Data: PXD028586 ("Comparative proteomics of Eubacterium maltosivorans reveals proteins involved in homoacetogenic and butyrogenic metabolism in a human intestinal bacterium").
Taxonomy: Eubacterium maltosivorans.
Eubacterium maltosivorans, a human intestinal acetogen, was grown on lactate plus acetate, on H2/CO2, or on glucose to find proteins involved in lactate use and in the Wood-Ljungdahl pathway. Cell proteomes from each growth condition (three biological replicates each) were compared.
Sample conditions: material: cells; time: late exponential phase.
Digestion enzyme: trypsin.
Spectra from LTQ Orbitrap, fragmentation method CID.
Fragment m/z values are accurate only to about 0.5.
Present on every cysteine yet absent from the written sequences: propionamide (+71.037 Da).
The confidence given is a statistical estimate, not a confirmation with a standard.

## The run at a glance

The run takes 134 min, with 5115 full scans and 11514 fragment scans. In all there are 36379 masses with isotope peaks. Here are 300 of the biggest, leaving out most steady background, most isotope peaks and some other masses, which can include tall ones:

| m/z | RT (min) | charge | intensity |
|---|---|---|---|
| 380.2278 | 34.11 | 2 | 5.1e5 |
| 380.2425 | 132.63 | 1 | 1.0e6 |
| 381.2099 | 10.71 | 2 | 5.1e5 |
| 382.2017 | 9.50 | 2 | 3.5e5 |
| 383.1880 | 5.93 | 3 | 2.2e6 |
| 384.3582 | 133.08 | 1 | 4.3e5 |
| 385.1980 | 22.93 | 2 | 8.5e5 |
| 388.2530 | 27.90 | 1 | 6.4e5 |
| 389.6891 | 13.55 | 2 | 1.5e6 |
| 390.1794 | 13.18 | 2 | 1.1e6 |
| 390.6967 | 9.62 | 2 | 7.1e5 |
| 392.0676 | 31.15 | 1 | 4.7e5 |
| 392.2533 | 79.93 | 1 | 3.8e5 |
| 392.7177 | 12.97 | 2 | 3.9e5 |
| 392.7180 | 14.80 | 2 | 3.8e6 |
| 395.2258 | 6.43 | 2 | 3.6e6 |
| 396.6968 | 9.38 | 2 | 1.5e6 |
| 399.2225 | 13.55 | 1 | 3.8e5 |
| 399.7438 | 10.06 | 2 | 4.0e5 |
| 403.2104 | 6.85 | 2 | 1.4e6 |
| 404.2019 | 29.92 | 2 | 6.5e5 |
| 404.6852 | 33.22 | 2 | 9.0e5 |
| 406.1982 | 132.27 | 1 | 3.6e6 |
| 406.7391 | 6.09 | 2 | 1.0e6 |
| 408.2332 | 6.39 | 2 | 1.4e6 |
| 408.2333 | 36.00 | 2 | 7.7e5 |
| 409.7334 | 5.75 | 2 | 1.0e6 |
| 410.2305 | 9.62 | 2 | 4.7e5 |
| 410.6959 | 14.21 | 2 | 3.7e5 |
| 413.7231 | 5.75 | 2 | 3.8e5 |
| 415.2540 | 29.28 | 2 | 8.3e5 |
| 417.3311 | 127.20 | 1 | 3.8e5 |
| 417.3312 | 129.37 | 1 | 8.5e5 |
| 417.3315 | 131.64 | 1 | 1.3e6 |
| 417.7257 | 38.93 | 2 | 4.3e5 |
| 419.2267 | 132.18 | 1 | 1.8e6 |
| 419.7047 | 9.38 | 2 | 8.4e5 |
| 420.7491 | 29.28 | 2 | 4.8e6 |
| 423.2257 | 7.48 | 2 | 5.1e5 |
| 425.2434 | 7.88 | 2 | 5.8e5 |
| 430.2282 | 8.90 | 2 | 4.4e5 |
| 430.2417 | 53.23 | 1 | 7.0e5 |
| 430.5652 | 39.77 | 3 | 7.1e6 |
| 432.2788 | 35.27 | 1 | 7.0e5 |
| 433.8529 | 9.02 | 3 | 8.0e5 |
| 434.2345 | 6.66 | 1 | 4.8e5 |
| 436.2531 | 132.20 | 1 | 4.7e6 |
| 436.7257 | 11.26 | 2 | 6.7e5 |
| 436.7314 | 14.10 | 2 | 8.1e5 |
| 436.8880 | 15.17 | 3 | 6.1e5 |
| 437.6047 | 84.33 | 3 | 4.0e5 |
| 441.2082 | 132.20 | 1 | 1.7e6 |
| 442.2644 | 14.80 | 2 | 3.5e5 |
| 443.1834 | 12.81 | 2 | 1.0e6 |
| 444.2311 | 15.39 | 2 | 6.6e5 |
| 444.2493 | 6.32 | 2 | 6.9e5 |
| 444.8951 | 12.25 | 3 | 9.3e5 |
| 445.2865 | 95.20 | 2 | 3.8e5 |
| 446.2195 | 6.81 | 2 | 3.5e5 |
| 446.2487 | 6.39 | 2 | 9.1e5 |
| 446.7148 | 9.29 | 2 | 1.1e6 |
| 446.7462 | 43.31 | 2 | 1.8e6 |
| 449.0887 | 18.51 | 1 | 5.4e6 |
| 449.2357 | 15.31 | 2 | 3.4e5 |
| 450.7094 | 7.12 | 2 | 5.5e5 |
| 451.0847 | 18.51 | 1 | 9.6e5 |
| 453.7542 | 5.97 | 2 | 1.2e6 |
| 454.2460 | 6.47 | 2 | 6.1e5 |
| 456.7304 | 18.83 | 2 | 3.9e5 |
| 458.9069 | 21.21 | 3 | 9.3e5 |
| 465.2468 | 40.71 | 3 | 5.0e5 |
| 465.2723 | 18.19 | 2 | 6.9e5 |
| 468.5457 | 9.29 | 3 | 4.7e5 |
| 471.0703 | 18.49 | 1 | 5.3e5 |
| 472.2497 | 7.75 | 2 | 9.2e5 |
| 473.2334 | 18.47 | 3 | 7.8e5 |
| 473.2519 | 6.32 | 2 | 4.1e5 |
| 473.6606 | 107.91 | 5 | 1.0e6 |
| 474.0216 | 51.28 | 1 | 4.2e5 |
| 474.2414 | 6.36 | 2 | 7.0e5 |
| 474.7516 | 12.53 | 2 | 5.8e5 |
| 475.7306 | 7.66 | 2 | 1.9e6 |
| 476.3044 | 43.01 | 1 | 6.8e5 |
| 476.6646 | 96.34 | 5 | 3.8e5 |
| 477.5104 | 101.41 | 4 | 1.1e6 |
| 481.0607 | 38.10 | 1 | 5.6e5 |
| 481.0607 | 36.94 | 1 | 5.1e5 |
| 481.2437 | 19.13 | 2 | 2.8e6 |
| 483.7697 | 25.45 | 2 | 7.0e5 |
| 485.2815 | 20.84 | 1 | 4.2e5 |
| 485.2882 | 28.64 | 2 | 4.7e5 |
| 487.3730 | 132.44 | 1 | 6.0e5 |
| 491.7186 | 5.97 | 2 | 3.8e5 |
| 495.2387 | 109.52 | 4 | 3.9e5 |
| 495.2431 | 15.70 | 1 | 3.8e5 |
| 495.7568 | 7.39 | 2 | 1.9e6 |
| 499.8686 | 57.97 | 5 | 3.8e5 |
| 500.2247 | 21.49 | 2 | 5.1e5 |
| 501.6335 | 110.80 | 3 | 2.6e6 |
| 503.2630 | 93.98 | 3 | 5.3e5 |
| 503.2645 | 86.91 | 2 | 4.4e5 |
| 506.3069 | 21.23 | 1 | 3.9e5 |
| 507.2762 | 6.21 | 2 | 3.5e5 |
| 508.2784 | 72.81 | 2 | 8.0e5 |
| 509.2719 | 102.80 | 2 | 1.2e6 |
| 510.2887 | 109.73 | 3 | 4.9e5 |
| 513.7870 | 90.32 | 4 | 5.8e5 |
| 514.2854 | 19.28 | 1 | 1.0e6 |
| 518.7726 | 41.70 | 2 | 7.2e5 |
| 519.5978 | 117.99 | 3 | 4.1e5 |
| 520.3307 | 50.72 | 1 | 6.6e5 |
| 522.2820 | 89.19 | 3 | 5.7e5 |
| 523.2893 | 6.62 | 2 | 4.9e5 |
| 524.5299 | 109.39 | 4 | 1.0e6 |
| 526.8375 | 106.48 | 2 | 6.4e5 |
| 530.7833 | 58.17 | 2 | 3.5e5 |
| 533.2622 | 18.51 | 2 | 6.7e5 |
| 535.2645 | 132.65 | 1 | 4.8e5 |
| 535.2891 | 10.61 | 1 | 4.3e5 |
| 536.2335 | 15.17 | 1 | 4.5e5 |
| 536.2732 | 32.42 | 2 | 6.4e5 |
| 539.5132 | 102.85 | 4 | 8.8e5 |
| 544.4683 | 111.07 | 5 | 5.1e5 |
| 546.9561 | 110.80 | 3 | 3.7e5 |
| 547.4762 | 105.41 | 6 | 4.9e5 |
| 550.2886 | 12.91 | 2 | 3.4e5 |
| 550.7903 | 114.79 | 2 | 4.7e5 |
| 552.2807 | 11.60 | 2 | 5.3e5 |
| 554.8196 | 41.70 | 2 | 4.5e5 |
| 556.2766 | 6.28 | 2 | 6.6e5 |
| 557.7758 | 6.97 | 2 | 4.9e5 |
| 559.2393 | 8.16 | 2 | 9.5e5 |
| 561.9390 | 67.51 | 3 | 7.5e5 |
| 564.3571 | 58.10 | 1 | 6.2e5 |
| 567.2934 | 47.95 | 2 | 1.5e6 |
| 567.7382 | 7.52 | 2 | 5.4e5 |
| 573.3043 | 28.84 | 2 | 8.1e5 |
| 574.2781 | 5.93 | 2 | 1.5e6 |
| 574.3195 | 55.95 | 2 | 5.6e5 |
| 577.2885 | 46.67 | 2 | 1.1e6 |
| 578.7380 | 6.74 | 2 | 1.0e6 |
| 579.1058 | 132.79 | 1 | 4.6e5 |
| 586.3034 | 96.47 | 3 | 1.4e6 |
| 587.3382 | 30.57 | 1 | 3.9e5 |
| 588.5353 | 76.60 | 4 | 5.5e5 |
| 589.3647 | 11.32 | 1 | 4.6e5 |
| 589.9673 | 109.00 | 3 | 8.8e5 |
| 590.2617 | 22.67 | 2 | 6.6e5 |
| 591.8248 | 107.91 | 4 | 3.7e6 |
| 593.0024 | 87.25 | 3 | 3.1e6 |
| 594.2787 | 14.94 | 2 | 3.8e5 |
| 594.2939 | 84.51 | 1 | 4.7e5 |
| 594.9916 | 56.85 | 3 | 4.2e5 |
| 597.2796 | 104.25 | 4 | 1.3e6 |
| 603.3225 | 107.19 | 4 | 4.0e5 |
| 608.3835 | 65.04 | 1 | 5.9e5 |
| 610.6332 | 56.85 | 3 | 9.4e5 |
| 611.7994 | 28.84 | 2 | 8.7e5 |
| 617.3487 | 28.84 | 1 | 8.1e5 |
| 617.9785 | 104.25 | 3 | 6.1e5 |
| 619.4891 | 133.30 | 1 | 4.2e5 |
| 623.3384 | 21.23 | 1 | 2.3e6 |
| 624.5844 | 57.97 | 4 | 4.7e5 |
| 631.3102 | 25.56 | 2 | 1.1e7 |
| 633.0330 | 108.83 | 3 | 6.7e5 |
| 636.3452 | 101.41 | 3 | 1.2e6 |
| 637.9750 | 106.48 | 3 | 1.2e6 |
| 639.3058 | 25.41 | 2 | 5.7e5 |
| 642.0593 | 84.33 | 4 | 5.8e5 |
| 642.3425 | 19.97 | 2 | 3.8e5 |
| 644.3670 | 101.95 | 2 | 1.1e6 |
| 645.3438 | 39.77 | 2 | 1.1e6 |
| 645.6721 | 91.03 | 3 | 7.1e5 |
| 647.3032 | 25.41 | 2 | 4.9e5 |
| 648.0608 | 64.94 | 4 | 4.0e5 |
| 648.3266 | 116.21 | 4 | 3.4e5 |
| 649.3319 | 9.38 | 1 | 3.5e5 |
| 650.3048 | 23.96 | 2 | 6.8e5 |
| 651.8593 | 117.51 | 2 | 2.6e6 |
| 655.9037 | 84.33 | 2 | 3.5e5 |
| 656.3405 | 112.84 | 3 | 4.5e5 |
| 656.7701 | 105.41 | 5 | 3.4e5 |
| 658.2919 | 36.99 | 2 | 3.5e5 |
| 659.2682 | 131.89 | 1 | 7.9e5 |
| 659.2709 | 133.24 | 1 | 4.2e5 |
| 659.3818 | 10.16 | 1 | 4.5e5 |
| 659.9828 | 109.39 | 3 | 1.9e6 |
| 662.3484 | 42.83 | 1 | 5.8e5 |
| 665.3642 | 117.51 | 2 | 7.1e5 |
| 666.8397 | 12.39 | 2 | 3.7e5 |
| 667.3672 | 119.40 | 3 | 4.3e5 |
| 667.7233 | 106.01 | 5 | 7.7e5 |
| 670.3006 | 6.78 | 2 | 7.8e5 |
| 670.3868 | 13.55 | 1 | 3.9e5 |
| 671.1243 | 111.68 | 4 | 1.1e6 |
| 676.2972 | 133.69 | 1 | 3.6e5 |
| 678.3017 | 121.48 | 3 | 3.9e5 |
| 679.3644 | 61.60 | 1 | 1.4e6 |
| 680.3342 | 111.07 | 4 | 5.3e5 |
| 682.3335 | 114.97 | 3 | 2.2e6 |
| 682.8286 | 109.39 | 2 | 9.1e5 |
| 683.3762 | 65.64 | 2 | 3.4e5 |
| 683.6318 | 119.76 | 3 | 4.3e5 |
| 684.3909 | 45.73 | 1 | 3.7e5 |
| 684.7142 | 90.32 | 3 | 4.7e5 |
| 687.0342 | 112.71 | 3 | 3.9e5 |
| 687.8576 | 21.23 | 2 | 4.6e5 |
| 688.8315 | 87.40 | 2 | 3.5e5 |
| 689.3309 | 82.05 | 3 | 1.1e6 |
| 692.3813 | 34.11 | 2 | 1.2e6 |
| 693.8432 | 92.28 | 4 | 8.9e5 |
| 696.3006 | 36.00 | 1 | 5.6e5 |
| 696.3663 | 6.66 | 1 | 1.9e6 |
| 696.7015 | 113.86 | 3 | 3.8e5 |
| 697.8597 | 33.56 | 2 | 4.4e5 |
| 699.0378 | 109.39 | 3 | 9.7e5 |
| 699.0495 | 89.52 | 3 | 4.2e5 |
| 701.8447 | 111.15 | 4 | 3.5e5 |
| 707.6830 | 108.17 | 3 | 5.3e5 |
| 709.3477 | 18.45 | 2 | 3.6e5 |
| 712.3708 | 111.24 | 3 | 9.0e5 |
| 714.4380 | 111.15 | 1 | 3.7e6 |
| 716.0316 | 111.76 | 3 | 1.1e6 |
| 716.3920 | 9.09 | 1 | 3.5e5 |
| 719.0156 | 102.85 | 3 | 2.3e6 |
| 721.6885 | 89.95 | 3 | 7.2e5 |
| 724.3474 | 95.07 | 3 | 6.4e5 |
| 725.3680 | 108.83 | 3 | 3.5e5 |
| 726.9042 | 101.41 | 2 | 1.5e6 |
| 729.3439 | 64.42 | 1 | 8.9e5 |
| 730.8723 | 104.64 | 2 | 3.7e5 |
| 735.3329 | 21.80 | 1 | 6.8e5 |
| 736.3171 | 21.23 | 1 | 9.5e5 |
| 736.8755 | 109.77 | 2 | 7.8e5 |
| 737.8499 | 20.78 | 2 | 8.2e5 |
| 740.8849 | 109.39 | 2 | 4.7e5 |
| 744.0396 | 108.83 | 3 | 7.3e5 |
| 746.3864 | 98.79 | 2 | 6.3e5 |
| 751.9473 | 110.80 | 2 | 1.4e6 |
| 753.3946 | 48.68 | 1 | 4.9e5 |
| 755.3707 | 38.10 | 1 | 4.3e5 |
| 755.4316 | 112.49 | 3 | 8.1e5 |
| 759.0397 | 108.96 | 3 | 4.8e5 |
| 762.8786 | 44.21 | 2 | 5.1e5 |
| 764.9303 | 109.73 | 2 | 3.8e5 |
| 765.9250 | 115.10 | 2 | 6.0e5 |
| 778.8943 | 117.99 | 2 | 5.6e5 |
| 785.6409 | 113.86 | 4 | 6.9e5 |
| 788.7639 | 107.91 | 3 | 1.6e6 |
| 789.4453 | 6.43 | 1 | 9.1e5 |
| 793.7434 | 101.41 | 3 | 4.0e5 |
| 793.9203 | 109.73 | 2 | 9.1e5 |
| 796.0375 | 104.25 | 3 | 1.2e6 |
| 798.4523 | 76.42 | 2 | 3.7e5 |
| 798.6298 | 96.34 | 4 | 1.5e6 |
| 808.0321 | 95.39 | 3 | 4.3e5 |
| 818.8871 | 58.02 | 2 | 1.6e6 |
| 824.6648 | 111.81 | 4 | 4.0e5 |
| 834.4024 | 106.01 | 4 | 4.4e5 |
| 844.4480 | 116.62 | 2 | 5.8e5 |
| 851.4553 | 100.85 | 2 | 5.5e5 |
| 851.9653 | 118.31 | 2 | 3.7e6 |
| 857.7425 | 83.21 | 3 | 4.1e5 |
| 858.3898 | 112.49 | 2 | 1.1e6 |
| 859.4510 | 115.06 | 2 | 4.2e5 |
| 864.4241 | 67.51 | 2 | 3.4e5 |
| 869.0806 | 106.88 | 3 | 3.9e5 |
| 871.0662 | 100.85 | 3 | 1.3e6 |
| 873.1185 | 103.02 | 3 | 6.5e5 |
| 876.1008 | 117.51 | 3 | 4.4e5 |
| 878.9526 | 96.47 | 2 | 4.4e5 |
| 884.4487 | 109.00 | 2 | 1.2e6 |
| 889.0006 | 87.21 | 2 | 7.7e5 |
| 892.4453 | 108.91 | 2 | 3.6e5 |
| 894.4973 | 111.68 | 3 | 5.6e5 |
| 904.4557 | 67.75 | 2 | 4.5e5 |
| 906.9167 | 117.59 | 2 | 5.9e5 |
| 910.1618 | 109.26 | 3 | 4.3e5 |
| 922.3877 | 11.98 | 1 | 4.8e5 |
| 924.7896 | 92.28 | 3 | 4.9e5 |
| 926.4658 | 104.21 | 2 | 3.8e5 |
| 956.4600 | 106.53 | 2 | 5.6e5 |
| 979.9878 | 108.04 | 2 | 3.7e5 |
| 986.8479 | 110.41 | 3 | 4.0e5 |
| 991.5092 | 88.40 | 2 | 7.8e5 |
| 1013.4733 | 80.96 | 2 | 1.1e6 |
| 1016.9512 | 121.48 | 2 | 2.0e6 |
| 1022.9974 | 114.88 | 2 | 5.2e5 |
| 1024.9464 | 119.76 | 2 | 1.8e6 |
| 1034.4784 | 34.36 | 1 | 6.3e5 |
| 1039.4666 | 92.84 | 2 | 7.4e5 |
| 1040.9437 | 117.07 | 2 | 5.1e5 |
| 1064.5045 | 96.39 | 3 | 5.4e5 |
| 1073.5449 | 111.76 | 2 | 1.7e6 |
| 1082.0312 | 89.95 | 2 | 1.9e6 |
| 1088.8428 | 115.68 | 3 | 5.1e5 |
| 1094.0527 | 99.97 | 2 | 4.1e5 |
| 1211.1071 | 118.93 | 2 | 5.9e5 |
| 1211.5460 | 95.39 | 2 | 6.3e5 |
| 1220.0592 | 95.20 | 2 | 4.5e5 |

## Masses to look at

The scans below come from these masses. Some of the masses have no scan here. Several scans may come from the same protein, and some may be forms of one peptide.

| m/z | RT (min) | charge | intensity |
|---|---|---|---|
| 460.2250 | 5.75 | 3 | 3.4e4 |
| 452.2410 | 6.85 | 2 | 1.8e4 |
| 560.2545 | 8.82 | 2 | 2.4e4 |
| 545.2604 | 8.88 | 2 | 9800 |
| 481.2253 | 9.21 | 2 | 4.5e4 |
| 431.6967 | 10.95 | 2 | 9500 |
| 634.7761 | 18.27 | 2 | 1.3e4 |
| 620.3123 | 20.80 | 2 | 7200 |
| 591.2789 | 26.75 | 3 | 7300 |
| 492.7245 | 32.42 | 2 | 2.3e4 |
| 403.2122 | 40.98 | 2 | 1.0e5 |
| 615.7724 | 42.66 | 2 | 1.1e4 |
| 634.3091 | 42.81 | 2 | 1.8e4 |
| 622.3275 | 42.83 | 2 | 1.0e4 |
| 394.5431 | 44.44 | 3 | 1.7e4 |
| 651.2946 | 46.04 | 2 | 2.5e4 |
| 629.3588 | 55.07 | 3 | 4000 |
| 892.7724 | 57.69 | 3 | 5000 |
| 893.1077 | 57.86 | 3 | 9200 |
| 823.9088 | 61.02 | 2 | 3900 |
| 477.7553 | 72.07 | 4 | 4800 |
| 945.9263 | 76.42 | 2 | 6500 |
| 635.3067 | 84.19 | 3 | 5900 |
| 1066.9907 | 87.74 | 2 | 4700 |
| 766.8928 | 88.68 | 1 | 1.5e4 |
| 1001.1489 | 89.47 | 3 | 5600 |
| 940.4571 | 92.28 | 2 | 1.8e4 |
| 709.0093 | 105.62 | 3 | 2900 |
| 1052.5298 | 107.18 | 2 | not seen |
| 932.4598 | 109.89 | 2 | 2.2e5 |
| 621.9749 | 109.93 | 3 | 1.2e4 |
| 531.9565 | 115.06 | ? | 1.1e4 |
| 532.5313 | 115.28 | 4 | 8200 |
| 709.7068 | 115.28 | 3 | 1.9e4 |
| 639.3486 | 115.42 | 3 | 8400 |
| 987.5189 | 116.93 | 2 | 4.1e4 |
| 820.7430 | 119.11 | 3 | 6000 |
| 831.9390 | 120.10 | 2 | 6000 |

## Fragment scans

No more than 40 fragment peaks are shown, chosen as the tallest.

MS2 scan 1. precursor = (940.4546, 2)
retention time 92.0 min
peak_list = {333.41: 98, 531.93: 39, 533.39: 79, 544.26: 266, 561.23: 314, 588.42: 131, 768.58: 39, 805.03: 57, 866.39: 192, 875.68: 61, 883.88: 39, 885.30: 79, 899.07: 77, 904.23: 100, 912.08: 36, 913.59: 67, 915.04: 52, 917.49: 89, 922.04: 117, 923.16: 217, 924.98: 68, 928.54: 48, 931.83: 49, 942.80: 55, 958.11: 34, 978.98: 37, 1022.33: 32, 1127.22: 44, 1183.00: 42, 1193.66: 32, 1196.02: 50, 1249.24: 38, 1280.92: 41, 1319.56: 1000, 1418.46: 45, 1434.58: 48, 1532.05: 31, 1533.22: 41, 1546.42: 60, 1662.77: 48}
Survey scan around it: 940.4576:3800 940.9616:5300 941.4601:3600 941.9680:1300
Marked peaks:
333.41,y3
533.39,a5
544.26,b5-NH3
561.23,b5
904.23,b8
1319.56,y12
1434.58,b13
Putative peptide: SLM(ox)NVPFVTGNEELDAK
Confidence: 0.99
Other contenders: none close
From: Phosphoserine aminotransferase (serC, A0A4P9CB50)

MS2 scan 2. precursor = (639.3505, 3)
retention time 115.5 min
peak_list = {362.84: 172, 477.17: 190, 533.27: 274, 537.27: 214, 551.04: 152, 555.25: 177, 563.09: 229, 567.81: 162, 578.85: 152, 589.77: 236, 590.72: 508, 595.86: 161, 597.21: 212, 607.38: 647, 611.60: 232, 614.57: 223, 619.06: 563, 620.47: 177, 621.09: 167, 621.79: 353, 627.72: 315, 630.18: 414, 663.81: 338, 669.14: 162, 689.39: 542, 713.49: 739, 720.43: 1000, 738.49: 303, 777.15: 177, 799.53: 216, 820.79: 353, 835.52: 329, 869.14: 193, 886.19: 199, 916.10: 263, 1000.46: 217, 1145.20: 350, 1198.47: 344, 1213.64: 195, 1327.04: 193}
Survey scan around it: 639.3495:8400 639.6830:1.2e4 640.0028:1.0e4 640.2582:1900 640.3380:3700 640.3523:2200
Marked peaks:
477.17,y4
551.04,b10^2+
607.38,b11^2+
621.79,y11^2+
663.81,b12^2+
720.43,b13^2+
799.53,y7-NH3
835.52,y15^2+
1213.64,b11
Putative peptide: DMLALMKPEAIIINTSR
Confidence: 0.90
Other contenders: none close
From: Hydroxyacid dehydrogenase (CPZ25_000235, A0A4P9C3H0)

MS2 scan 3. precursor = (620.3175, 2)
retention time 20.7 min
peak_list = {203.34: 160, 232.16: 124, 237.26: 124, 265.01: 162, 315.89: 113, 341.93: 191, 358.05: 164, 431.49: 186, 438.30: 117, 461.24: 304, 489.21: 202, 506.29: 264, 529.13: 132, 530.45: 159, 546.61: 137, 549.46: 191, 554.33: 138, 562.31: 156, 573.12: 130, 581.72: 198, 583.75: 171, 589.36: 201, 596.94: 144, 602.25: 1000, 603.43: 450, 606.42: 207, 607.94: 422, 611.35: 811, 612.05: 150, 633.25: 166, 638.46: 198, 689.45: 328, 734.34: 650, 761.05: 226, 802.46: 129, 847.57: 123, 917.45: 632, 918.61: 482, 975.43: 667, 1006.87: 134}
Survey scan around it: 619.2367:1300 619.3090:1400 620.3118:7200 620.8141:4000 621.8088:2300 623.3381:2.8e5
Marked peaks:
237.26,a2
265.01,b2
461.24,y4
506.29,b5
562.31,y5
589.36,b6-H2O
611.35,precursor-H2O^2+
633.25,y6
734.34,y7
847.57,y8
975.43,y10
Putative peptide: TYGAITATGQEK
Confidence: 0.99
Other contenders: none close
From: Acetylornithine aminotransferase (argD, A0A4P9C4Y5)

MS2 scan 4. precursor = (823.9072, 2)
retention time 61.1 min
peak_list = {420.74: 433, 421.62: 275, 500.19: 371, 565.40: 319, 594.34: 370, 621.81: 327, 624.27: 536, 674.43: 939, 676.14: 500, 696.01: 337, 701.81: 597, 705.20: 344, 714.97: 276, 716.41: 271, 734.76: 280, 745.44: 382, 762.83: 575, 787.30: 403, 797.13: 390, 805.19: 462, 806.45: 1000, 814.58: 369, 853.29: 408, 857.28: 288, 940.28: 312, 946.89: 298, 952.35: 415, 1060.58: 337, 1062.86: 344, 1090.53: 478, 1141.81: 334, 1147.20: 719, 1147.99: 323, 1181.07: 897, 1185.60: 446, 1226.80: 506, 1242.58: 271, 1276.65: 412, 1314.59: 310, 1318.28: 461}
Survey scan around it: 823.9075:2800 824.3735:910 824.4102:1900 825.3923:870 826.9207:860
Marked peaks:
500.19,b5
624.27,y6
674.43,y14^2+
714.97,y15-H2O^2+
814.58,precursor-H2O^2+
853.29,b9
952.35,b10
1090.53,y11
1276.65,y13
1314.59,b14
Putative peptide: EAVAEGPQAVAGFSSAR
Confidence: 0.99
Other contenders: none close
From: Formate dehydrogenase subunit alpha (CPZ25_017800, A0A4P9CBW6)

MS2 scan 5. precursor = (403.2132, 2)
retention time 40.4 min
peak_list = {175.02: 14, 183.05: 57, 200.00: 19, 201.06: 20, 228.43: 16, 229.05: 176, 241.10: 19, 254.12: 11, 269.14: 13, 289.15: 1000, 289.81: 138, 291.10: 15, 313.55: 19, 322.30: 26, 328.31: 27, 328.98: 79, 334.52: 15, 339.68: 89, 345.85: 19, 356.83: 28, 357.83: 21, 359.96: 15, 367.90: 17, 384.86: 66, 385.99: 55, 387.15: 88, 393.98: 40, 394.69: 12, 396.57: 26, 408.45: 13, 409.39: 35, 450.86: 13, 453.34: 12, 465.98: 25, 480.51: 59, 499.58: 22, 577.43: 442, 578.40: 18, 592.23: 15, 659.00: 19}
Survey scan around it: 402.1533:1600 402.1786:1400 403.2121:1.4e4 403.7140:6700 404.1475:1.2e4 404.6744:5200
Marked peaks:
229.05,b2
289.15,y5^2+
322.30,y2
409.39,y3
480.51,y4
577.43,y5
578.40,y5 13C
Putative peptide: LDPASFR
Confidence: 0.98
Other contenders: none close
From: Phosphoserine aminotransferase (serC, A0A4P9CB50)

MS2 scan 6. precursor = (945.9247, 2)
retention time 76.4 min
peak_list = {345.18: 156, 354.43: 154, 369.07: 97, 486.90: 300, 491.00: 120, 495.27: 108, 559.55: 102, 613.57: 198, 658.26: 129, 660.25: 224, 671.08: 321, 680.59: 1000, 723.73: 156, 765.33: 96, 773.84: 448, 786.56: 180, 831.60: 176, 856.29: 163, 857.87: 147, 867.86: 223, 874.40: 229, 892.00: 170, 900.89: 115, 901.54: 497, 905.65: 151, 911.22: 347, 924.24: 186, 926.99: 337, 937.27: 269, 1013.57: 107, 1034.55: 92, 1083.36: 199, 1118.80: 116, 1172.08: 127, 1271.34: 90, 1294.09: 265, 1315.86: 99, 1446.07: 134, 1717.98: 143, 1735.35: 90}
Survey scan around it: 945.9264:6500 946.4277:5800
Marked peaks:
495.27,y8^2+
660.25,b7
680.59,y12^2+
773.84,y14^2+
856.29,y7-H2O
874.40,y7
Putative peptide: (pyro)-QAYADAGLEDADIERDR
Confidence: 0.90
Other contenders: none close
From: 3-oxoacyl-[acyl-carrier-protein] synthase 2 (fabF, A0A4P9C408)

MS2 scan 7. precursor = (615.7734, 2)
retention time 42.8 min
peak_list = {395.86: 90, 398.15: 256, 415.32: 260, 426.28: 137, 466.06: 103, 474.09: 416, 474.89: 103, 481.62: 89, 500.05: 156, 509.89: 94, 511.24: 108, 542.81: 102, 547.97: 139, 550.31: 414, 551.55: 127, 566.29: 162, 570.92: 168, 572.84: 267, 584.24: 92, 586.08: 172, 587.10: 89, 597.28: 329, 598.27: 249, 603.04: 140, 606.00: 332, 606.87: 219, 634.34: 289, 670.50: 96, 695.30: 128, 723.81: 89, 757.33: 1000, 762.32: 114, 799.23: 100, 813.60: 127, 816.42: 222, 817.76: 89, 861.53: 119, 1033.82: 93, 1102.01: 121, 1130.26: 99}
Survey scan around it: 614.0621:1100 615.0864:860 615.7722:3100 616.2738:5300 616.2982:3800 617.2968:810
Marked peaks:
398.15,y4-NH3
415.32,y4
474.09,b5
474.89,b5 13C
550.31,y12^2+
603.04,y6
757.33,y8
816.42,b9
Putative peptide: MPGGMPGGMPGNK
Confidence: 0.90
Other contenders: none close
From: Nucleoid-associated protein CPZ25_016895 (CPZ25_016895, A0A4P9CBA4)

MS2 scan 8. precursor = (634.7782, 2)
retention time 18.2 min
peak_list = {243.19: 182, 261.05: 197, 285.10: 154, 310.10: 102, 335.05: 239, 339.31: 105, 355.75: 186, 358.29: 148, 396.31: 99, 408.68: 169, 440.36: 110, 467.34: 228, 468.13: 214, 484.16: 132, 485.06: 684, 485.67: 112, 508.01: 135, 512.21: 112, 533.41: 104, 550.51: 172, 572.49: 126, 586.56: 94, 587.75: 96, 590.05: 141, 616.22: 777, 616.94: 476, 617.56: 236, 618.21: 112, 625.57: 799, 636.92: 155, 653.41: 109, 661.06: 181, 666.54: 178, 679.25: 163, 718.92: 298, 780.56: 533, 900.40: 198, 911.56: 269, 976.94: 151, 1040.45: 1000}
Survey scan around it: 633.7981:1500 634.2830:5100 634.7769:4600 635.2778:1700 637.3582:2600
Marked peaks:
335.05,y3
358.29,b3
550.51,y5
625.57,precursor-H2O^2+
679.25,y6
780.56,y7
911.56,y8
1040.45,y9
Putative peptide: VEEMTESQMGK
Confidence: 0.99
Other contenders: none close
From: Nucleoid-associated protein CPZ25_016895 (CPZ25_016895, A0A4P9CBA4)

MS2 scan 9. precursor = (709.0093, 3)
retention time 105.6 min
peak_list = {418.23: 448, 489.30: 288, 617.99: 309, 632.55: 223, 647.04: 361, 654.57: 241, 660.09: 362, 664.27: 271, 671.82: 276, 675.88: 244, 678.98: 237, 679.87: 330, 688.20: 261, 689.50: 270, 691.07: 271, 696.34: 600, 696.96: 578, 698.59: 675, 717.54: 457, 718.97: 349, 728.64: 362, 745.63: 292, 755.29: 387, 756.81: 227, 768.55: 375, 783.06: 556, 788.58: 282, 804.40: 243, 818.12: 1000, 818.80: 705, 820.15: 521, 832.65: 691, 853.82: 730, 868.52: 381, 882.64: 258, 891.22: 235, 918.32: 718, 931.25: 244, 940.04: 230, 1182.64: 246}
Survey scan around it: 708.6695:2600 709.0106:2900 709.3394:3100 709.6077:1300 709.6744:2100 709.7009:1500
Marked peaks:
418.23,y3
489.30,y4
664.27,b6
717.54,b13^2+
783.06,b14^2+
818.12,y15^2+
818.80,b15^2+
820.15,y7
853.82,b16^2+
882.64,y16-H2O^2+
891.22,y8 or y16^2+
918.32,b17^2+
Putative peptide: TQIFSSDNQVIAEMAAENR isolated at M+1
Confidence: 0.90
Other contenders: none close
From: Penicillin-binding protein 1A (CPZ25_019025, A0A4P9CC83)

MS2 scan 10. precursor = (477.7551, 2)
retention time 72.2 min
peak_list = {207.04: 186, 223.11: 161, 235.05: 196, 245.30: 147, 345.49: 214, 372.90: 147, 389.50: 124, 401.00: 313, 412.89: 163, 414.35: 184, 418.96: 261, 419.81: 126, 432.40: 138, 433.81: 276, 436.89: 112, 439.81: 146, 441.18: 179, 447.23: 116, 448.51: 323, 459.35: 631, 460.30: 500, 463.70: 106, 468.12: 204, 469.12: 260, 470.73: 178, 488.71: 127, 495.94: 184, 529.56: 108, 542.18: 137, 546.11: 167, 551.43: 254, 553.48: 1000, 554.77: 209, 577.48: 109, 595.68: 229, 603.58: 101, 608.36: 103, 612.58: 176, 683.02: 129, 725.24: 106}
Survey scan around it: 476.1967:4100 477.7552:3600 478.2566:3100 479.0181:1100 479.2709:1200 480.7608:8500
Marked peaks: no assignments
Putative peptide: not identified

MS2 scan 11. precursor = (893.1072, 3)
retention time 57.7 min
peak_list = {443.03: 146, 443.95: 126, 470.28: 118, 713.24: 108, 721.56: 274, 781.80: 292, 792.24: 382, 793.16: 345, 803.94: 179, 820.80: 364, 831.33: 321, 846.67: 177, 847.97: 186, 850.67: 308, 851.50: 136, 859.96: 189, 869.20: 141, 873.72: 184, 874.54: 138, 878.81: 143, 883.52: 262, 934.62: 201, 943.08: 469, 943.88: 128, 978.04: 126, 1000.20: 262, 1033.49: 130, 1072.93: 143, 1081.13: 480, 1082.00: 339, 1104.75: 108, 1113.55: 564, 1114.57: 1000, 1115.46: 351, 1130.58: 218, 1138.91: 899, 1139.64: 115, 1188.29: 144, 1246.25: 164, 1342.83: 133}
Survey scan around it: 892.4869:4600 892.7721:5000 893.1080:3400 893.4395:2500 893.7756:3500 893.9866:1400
Marked peaks:
792.24,b7
850.67,y17^2+
859.96,y25^3+
943.08,y19^2+
1081.13,y21^2+
1114.57,b10
1115.46,b10 13C
1138.91,y22^2+
1188.29,y23^2+
Putative peptide: VSDVDYINAHGTSTALNDKGETAAVK isolated at M+1
Confidence: 0.50
Other contenders: VSDVDYINAHGTSTALN(deam)DKGETAAVK [0.20]; VSDVDYIN(deam)AHGTSTALNDKGETAAVK [0.15]; other [0.15]
From: 3-oxoacyl-[acyl-carrier-protein] synthase 2 (fabF, A0A4P9C408), if the peptide is right

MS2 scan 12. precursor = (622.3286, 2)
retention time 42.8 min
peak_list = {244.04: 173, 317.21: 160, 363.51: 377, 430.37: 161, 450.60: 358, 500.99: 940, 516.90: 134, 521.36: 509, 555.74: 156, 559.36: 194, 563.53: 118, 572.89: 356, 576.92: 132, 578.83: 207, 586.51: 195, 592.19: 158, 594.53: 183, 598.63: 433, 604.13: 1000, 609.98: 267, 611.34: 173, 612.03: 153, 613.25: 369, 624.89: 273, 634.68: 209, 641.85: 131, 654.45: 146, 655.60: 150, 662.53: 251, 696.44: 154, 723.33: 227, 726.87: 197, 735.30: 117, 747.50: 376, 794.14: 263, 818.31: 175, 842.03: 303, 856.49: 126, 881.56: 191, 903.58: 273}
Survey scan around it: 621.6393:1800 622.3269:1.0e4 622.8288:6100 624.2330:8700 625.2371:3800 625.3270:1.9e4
Marked peaks:
244.04,b3
363.51,y3
500.99,y10^2+
521.36,y5
613.25,precursor-H2O^2+
723.33,b8
747.50,y7
881.56,b10
903.58,y9
Putative peptide: AGDPGVLIASSEK
Confidence: 0.99
Other contenders: none close
From: UDP-glucose 4-epimerase (galE, A0A4P9C6I2)

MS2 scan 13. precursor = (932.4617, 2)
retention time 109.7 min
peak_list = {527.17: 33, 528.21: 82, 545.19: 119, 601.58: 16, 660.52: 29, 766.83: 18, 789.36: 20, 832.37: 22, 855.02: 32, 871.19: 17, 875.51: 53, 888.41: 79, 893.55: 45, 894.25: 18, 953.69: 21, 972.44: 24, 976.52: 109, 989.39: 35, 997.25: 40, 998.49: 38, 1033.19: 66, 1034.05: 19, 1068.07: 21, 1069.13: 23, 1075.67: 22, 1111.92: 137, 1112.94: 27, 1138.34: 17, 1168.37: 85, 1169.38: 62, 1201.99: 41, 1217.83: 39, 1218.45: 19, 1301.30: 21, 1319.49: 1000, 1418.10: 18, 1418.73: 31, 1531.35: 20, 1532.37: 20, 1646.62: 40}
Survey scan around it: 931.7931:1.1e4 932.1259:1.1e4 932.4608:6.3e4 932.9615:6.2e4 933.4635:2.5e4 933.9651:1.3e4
Relative to scan 1, this peptide measures about 15.99 Da lighter. The peaks in common include scan 1's y12. Shifted by that mass: scan 1's b5 to 545.19, b8 to 888.41.
Marked peaks:
527.17,b5-H2O
528.21,b5-NH3
545.19,b5
660.52,y12^2+
789.36,b7
832.37,y15^2+
875.51,y8
888.41,b8
972.44,b9-NH3
976.52,y9
989.39,b9
1075.67,y10
1319.49,y12
Putative peptide: SLMNVPFVTGNEELDAK
Confidence: 0.99
Other contenders: none close
From: Phosphoserine aminotransferase (serC, A0A4P9CB50)

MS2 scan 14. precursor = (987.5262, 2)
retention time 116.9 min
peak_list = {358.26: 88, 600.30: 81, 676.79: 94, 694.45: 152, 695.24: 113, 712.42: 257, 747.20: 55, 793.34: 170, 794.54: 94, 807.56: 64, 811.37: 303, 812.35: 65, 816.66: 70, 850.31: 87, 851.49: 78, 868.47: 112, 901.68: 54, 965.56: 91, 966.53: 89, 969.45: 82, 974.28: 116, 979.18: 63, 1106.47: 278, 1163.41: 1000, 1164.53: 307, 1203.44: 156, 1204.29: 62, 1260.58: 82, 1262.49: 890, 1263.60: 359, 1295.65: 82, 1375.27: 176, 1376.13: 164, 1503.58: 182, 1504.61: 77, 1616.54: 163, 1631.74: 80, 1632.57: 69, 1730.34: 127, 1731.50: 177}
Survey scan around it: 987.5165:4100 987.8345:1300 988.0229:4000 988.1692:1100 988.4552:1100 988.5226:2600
Marked peaks:
358.26,y3
600.30,y5
694.45,b7-H2O
712.42,b7
747.20,y6
793.34,b8-H2O
807.56,y14-H2O^2+
811.37,b8
812.35,b8 13C
816.66,y14^2+
850.31,b9-H2O
868.47,b9
901.68,y16^2+
965.56,b10-H2O
974.28,y8-NH3
1106.47,y9
1163.41,y10
1164.53,y10 13C
1262.49,y11
1263.60,y11 13C
1503.58,y13 or b14
1616.54,b15
1631.74,y14
1632.57,y14 13C
Putative peptide: TAGIQQIVGDPFFEINPK
Confidence: 0.90
Other contenders: none close
From: Formate dehydrogenase subunit alpha (CPZ25_017800, A0A4P9CBW6)

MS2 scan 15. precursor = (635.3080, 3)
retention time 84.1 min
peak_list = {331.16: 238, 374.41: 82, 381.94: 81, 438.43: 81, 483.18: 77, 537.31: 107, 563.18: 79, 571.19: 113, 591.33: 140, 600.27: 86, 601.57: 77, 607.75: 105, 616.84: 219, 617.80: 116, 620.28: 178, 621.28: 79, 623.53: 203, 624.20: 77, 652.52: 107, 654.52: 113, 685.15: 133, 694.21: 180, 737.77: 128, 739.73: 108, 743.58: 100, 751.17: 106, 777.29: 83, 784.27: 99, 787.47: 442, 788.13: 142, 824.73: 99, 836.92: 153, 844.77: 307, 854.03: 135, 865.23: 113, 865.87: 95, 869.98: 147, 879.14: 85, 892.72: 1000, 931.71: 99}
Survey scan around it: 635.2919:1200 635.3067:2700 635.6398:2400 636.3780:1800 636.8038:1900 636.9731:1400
Marked peaks:
331.16,b3
374.41,y3
537.31,y4
652.52,y5
787.47,y14^2+
836.92,y15^2+
865.87,y16^2+
Putative peptide: CGVGEITAFDTSDYKVK
Confidence: 0.99
Other contenders: none close
From: 3-oxoacyl-[acyl-carrier-protein] synthase 2 (fabF, A0A4P9C408)

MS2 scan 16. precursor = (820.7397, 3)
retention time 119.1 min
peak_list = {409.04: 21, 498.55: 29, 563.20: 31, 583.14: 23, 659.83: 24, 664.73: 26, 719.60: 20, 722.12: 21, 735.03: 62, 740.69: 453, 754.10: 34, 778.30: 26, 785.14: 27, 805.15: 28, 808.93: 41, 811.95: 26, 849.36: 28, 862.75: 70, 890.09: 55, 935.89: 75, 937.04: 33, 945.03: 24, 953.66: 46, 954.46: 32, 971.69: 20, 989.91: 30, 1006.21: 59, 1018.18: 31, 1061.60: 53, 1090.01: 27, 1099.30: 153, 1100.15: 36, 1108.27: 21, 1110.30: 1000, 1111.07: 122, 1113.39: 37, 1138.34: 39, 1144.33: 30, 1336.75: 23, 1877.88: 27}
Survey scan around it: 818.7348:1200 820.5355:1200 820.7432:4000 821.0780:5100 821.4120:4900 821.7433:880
Marked peaks:
719.60,y6
740.69,b14^2+ or y20^3+
778.30,y21^3+
805.15,b15-H2O^2+
890.09,y15^2+
1018.18,y18^2+
1061.60,y19^2+
1099.30,b20-H2O^2+
1108.27,b20^2+
1110.30,y20^2+
Putative peptide: QLPSGAQVSFLVDHFDFPNDVK
Confidence: 0.90
Other contenders: none close
From: Phosphoenolpyruvate carboxykinase (CPZ25_016515, A0A4V1GMD0)

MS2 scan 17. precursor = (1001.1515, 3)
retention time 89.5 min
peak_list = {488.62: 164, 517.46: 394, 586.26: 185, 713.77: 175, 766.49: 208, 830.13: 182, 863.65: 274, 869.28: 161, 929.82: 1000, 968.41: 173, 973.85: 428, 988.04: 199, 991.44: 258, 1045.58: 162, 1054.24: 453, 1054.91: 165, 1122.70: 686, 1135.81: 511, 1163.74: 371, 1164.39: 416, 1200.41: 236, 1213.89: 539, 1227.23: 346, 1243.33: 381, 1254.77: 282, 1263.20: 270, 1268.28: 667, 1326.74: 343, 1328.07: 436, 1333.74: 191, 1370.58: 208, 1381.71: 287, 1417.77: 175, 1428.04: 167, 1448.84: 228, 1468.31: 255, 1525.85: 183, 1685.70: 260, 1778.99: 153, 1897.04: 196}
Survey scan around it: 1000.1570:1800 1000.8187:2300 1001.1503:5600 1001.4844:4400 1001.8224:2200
Marked peaks:
766.49,y15^2+
929.82,b17^2+
1054.24,y21^2+
1054.91,b20-H2O^2+
1135.81,y22^2+
1164.39,y23^2+
1213.89,y24^2+
1263.20,y25^2+
1328.07,y26^2+
1381.71,b13-H2O
1428.04,b28^2+
Putative peptide: IYAEVVGYGASCDAHHITAPLEDGSGAVK
Confidence: 0.90
Other contenders: none close
From: 3-oxoacyl-[acyl-carrier-protein] synthase 2 (fabF, A0A4P9C408)

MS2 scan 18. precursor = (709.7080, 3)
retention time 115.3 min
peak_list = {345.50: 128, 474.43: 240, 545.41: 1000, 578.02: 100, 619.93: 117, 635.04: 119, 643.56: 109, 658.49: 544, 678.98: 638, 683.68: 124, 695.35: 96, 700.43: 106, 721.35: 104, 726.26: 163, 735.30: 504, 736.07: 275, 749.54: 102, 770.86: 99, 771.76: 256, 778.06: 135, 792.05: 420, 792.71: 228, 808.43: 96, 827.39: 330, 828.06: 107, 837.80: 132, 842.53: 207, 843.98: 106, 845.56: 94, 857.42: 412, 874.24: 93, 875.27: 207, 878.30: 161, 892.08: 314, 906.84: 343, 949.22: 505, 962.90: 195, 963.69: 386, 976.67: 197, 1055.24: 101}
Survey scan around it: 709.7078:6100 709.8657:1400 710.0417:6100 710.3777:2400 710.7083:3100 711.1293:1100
Marked peaks:
345.50,y3
474.43,y4
545.41,y5
643.56,b11^2+
658.49,y6
678.98,b12^2+
735.30,b13^2+
771.76,y7
792.05,b14^2+
827.39,b15^2+
842.53,y8
857.42,y15^2+
892.08,b16^2+
906.84,y16^2+
Putative peptide: TTIVSEKHEMEALLAELGR
Confidence: 0.99
Other contenders: none close
From: Uncharacterized protein (CPZ25_005900, A0A2A5T8K4)

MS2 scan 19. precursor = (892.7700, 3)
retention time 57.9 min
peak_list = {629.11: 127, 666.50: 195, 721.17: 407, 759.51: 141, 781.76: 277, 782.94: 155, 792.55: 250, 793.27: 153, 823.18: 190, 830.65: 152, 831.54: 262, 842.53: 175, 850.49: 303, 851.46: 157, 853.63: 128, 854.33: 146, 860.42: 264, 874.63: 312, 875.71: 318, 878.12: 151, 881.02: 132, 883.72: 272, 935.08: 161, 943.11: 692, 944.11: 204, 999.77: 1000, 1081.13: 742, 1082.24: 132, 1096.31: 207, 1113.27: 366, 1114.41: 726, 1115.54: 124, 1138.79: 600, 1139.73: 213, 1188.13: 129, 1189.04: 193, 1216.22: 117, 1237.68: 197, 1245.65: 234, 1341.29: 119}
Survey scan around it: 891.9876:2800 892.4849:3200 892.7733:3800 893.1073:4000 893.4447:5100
Marked peaks:
629.11,y19^3+
721.17,y21^3+
759.51,y22^3+
792.55,b7 or y23^3+
823.18,b16^2+
850.49,y17^2+
943.11,y19^2+
999.77,y20^2+
1081.13,y21^2+
1114.41,b10
1115.54,b10 13C
1138.79,y22^2+
1188.13,y23^2+
1216.22,b24^2+
1245.65,y24^2+
Putative peptide: VSDVDYINAHGTSTALNDKGETAAVK
Confidence: 0.90
Other contenders: none close
From: 3-oxoacyl-[acyl-carrier-protein] synthase 2 (fabF, A0A4P9C408)

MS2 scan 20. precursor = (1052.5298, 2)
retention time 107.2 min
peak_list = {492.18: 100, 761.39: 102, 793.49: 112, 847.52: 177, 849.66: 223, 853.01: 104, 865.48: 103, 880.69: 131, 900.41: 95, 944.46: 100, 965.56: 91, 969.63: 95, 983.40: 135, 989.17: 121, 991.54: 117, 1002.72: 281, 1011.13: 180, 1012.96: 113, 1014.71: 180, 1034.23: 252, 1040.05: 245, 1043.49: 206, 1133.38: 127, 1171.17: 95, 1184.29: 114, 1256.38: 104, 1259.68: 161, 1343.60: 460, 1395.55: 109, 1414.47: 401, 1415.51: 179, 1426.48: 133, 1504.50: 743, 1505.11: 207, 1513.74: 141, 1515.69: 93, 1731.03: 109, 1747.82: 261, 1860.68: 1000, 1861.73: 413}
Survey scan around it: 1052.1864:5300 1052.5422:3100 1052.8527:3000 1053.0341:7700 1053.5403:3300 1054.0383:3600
Marked peaks:
492.18,a5
761.39,b8
849.66,y16^2+
965.56,y8-H2O
983.40,y8
1043.49,precursor-H2O^2+
1256.38,y11
1343.60,y12
1414.47,y13
1415.51,y13 13C
1513.74,y14
1747.82,b17
1860.68,b18
1861.73,b18 13C
Putative peptide: YGDALAVASSADKTFSYIPK
Confidence: 0.90
Other contenders: none close
From: Phosphoserine aminotransferase (serC, A0A4P9CB50)

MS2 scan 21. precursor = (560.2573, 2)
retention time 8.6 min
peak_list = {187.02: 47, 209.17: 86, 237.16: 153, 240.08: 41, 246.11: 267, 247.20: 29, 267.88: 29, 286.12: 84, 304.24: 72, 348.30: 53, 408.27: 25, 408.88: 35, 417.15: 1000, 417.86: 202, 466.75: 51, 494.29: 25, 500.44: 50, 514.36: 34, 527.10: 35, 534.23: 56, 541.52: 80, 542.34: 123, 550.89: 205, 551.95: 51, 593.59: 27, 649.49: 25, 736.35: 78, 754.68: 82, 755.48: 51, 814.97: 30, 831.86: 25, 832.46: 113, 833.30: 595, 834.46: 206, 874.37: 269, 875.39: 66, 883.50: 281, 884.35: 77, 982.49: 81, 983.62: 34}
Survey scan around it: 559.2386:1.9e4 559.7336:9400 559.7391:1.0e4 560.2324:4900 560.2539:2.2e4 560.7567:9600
Marked peaks: no assignments
Putative peptide: unknown

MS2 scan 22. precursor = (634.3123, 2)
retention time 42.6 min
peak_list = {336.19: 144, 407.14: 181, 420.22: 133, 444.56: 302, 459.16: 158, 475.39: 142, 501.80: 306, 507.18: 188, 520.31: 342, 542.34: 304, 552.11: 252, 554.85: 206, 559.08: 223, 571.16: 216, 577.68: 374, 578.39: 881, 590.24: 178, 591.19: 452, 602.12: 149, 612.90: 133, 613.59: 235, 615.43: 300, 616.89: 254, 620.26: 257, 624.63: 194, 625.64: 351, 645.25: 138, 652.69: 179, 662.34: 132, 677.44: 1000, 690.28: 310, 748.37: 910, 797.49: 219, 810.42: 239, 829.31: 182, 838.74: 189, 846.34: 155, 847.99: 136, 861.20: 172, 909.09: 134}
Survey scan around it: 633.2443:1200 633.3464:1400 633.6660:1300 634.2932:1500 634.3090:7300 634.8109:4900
Relative to scan 20, the neutral mass is about 836.43 Da lighter. Moved by the same mass: that scan's y11 to 420.22 (y4 here), y12 to 507.18 (y5 here), y13 to 578.39 (y6 here), y14 to 677.44 (y7 here).
Marked peaks:
336.19,b3
407.14,b4
420.22,y4
507.18,y5
520.31,b5
578.39,y6
591.19,b6
625.64,precursor-H2O^2+
677.44,y7
690.28,b7
748.37,y8
Putative peptide: YGDALAVASSADK
Confidence: 0.99
Other contenders: none close
From: Phosphoserine aminotransferase (serC, A0A4P9CB50)

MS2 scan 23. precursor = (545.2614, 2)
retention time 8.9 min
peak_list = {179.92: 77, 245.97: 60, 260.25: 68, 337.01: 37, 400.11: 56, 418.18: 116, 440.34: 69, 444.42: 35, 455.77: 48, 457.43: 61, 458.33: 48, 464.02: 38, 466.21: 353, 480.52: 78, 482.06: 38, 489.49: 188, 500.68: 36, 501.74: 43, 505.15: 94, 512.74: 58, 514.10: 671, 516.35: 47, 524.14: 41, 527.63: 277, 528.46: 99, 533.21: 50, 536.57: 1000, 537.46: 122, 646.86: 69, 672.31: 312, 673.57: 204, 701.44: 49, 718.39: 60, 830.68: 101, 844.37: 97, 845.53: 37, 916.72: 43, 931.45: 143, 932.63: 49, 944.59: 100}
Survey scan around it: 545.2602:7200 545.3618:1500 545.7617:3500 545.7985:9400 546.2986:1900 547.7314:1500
Marked peaks:
400.11,b5-H2O
418.18,b5
466.21,y9^2+
501.74,y10^2+
536.57,precursor-H2O^2+
672.31,y6
844.37,y8 or b9
931.45,y9
932.63,y9 13C
Putative peptide: SASGDPETVAR
Confidence: 0.99
Other contenders: none close
From: Radical SAM protein (CPZ25_011300, A0A4P9C8P8)

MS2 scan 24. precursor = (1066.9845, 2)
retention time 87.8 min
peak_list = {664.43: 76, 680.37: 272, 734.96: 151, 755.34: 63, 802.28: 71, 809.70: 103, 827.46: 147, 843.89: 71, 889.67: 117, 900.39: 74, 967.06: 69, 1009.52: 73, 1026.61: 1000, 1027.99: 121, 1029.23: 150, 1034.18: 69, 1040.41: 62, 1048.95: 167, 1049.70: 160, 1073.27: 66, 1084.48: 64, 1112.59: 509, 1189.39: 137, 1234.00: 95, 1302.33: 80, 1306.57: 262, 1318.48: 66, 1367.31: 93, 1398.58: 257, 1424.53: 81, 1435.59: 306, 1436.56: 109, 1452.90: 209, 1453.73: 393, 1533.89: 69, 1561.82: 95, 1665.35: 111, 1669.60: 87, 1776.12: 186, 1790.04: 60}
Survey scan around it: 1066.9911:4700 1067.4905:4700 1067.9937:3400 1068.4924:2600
Marked peaks:
680.37,y6
827.46,y7
1112.59,y10
1189.39,b12-H2O
1306.57,b13
1398.58,y13
1435.59,b14-H2O
1436.56,b14-H2O 13C
1453.73,b14
1533.89,b15-NH3
1561.82,y14
1776.12,y16
Putative peptide: SNGVDVYQGTGEVFPDYSAK
Confidence: 0.90
Other contenders: none close
From: Dihydrolipoyl dehydrogenase (lpdA, A0A4P9C7H3)

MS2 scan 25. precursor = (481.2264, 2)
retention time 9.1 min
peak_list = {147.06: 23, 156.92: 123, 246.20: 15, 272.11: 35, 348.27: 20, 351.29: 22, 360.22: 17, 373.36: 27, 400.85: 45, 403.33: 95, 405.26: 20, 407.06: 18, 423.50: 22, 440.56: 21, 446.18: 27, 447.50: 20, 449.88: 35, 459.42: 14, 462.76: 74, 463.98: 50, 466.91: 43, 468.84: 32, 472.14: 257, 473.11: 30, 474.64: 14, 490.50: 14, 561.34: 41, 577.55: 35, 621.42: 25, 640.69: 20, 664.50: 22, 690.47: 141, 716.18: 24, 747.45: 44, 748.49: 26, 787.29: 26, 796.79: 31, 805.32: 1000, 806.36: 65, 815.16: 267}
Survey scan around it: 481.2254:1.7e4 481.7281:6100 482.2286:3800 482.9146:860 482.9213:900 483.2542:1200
Marked peaks:
147.06,y1
156.92,b2
246.20,y2
272.11,b3
403.33,y7^2+
446.18,y4
472.14,precursor-H2O^2+
561.34,y5
690.47,y6
716.18,b7
805.32,y7
806.36,y7 13C
815.16,b8
Putative peptide: GVDEDEAVK
Confidence: 0.99
Other contenders: none close
From: Penicillin-binding protein 1A (CPZ25_019025, A0A4P9CC83)

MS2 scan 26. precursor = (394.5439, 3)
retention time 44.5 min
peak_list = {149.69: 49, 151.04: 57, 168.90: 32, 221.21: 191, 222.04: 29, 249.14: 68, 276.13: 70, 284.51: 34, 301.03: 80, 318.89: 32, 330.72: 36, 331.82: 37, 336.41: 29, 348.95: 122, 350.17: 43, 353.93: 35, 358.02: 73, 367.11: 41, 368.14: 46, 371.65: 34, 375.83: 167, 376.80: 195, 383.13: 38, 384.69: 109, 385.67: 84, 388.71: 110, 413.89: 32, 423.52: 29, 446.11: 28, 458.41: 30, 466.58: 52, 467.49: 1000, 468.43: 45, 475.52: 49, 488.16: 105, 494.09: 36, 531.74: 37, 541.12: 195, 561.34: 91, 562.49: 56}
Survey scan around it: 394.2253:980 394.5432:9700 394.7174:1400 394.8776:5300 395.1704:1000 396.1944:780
Marked peaks:
221.21,a2
249.14,b2
388.71,precursor-H2O^3+
467.49,y8^2+
541.12,y9^2+
Putative peptide: TFSPTEKFPK
Confidence: 0.70
Other contenders: other [0.30]
From: Elongation factor P (efp, A0A4P9CCF5), if the peptide is right

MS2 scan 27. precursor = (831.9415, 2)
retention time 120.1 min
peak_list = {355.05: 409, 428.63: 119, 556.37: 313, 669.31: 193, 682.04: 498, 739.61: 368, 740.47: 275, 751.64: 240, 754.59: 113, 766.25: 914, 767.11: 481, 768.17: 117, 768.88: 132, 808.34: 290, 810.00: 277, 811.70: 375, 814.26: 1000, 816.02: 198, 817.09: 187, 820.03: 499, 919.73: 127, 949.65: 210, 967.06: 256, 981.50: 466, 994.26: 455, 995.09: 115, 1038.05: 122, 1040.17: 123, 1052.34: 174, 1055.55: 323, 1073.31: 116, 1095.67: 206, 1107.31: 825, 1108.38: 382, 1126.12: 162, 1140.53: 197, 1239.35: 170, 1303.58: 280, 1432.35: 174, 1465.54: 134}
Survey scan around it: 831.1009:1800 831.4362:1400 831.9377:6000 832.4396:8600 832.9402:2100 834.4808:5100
Marked peaks:
556.37,y5
669.31,y6
682.04,b6
808.34,a8
981.50,y10
994.26,b10
995.09,b10 13C
1052.34,y11
1107.31,b11
1108.38,b11 13C
1303.58,b13
Putative peptide: VYNFSAGPSALPVEVL
Confidence: 0.99
Other contenders: none close
From: Phosphoserine aminotransferase (serC, A0A4P9CB50)

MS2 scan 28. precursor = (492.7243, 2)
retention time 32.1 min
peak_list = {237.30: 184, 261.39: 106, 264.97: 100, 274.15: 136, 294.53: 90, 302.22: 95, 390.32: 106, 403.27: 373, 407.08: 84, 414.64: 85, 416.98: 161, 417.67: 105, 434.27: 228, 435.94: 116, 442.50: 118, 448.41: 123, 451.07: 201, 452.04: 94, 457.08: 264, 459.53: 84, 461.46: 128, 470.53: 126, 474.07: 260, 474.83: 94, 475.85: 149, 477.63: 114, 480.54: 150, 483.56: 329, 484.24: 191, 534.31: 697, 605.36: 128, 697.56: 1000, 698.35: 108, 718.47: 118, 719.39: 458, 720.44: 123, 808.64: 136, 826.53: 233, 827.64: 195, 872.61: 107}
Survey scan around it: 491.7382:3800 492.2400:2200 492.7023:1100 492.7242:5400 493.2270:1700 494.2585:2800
Marked peaks:
274.15,y2
403.27,y3
442.50,y7^2+
451.07,b4
483.56,precursor-H2O^2+
534.31,y4
697.56,y5
826.53,y6
Putative peptide: TGEYMERV
Confidence: 0.99
Other contenders: none close
From: Elongation factor P (efp, A0A4P9CCF5)

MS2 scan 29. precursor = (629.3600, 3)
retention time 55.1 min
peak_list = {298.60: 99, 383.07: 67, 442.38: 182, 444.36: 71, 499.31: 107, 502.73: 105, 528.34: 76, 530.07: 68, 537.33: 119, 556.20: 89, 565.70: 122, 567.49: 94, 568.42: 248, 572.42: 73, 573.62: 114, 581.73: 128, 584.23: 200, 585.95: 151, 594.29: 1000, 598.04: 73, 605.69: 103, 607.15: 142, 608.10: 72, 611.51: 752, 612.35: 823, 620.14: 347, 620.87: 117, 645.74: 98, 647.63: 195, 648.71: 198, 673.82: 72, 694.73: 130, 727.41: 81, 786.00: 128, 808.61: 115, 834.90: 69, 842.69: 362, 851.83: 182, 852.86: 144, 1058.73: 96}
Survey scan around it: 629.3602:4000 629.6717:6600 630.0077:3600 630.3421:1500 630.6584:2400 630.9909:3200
Marked peaks: no assignments
Putative peptide: unknown

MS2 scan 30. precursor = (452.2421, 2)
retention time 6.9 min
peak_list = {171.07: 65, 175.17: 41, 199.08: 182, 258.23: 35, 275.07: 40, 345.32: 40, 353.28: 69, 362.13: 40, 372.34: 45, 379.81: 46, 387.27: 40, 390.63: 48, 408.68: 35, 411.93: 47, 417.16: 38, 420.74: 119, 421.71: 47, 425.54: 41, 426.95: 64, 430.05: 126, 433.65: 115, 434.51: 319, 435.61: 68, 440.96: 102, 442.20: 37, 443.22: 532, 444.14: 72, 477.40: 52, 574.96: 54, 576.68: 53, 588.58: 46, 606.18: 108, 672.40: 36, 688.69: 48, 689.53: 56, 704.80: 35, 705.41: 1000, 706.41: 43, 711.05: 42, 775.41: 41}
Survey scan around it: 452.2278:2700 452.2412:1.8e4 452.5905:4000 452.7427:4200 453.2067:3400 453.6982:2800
Marked peaks:
171.07,a2
199.08,b2
258.23,y2-NH3
275.07,y2
443.22,precursor-H2O^2+
606.18,y5
705.41,y6
706.41,y6 13C
Putative peptide: VVVESDQK
Confidence: 0.99
Other contenders: none close
From: ATP-dependent zinc metalloprotease FtsH (ftsH, A0A4P9CFT2)

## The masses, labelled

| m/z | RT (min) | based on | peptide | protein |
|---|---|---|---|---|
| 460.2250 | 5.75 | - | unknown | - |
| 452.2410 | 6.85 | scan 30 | VVVESDQK | ftsH |
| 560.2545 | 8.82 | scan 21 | unknown | - |
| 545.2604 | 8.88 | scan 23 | SASGDPETVAR | Radical SAM protein (A0A4P9C8P8) |
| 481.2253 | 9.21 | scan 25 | GVDEDEAVK | Penicillin-binding protein 1A (A0A4P9CC83) |
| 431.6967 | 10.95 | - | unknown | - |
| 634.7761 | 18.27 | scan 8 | VEEMTESQMGK | Nucleoid-associated protein CPZ25_016895 (A0A4P9CBA4) |
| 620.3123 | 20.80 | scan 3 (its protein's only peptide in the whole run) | TYGAITATGQEK | argD (rests on one peptide) |
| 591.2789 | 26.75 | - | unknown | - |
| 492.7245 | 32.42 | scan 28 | TGEYMERV | efp |
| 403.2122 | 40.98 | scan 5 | LDPASFR | serC |
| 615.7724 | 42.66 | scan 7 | MPGGMPGGMPGNK | Nucleoid-associated protein CPZ25_016895 (A0A4P9CBA4) |
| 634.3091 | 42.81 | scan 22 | YGDALAVASSADK | serC |
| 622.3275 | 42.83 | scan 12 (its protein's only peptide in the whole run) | AGDPGVLIASSEK | galE (rests on one peptide) |
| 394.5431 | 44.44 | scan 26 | TFSPTEKFPK (uncertain) | efp, if the peptide is right |
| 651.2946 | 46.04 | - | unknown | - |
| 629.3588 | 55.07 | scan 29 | unknown | - |
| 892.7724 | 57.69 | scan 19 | VSDVDYINAHGTSTALNDKGETAAVK | fabF |
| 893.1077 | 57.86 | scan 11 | VSDVDYINAHGTSTALNDKGETAAVK isolated at M+1 (only a guess) | fabF, if the peptide is right |
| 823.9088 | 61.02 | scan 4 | EAVAEGPQAVAGFSSAR | Formate dehydrogenase subunit alpha (A0A4P9CBW6) |
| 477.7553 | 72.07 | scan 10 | unknown | - |
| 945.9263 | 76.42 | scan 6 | (pyro)-QAYADAGLEDADIERDR | fabF |
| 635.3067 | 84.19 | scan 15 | CGVGEITAFDTSDYKVK | fabF |
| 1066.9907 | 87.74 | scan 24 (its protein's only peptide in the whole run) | SNGVDVYQGTGEVFPDYSAK | lpdA (rests on one peptide) |
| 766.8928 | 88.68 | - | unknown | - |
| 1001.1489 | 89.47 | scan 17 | IYAEVVGYGASCDAHHITAPLEDGSGAVK | fabF |
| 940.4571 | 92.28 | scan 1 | SLM(ox)NVPFVTGNEELDAK | serC |
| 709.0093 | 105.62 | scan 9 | TQIFSSDNQVIAEMAAENR isolated at M+1 | Penicillin-binding protein 1A (A0A4P9CC83) |
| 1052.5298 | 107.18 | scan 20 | YGDALAVASSADKTFSYIPK | serC |
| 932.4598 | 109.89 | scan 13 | SLMNVPFVTGNEELDAK | serC |
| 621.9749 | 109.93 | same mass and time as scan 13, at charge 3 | SLMNVPFVTGNEELDAK | serC |
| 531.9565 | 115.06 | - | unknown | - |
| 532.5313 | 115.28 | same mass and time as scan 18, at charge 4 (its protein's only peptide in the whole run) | TTIVSEKHEMEALLAELGR | Uncharacterized protein (A0A2A5T8K4) (rests on one peptide) |
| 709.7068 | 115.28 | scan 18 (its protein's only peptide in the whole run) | TTIVSEKHEMEALLAELGR | Uncharacterized protein (A0A2A5T8K4) (rests on one peptide) |
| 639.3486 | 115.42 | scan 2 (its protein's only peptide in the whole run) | DMLALMKPEAIIINTSR | Hydroxyacid dehydrogenase (A0A4P9C3H0) (rests on one peptide) |
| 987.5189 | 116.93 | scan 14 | TAGIQQIVGDPFFEINPK | Formate dehydrogenase subunit alpha (A0A4P9CBW6) |
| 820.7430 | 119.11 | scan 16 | QLPSGAQVSFLVDHFDFPNDVK | Phosphoenolpyruvate carboxykinase (A0A4V1GMD0) |
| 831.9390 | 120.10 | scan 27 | VYNFSAGPSALPVEVL | serC |

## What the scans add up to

- Scans 1, 5, 13, 20, 22 and 27: 5 peptides of Phosphoserine aminotransferase (serC, A0A4P9CB50). These scans cover residues 4-19, 113-139 and 296-312 of its 362 residues.
- Scans 4 and 14: 2 peptides of Formate dehydrogenase subunit alpha (CPZ25_017800, A0A4P9CBW6). These scans cover residues 306-322 and 802-819 of its 895 residues.
- Scans 6, 15, 17 and 19: 4 peptides of 3-oxoacyl-[acyl-carrier-protein] synthase 2 (fabF, A0A4P9C408). These scans cover residues 31-47, 82-98, 251-279 and 292-317 of its 411 residues. Scan 11 may belong here too.
- Scans 7 and 8: 2 peptides of Nucleoid-associated protein CPZ25_016895 (CPZ25_016895, A0A4P9CBA4). These scans cover residues 7-19 and 97-107 of its 116 residues.
- Scans 9 and 25: 2 peptides of Penicillin-binding protein 1A (CPZ25_019025, A0A4P9CC83). These scans cover residues 69-87 and 318-326 of its 723 residues.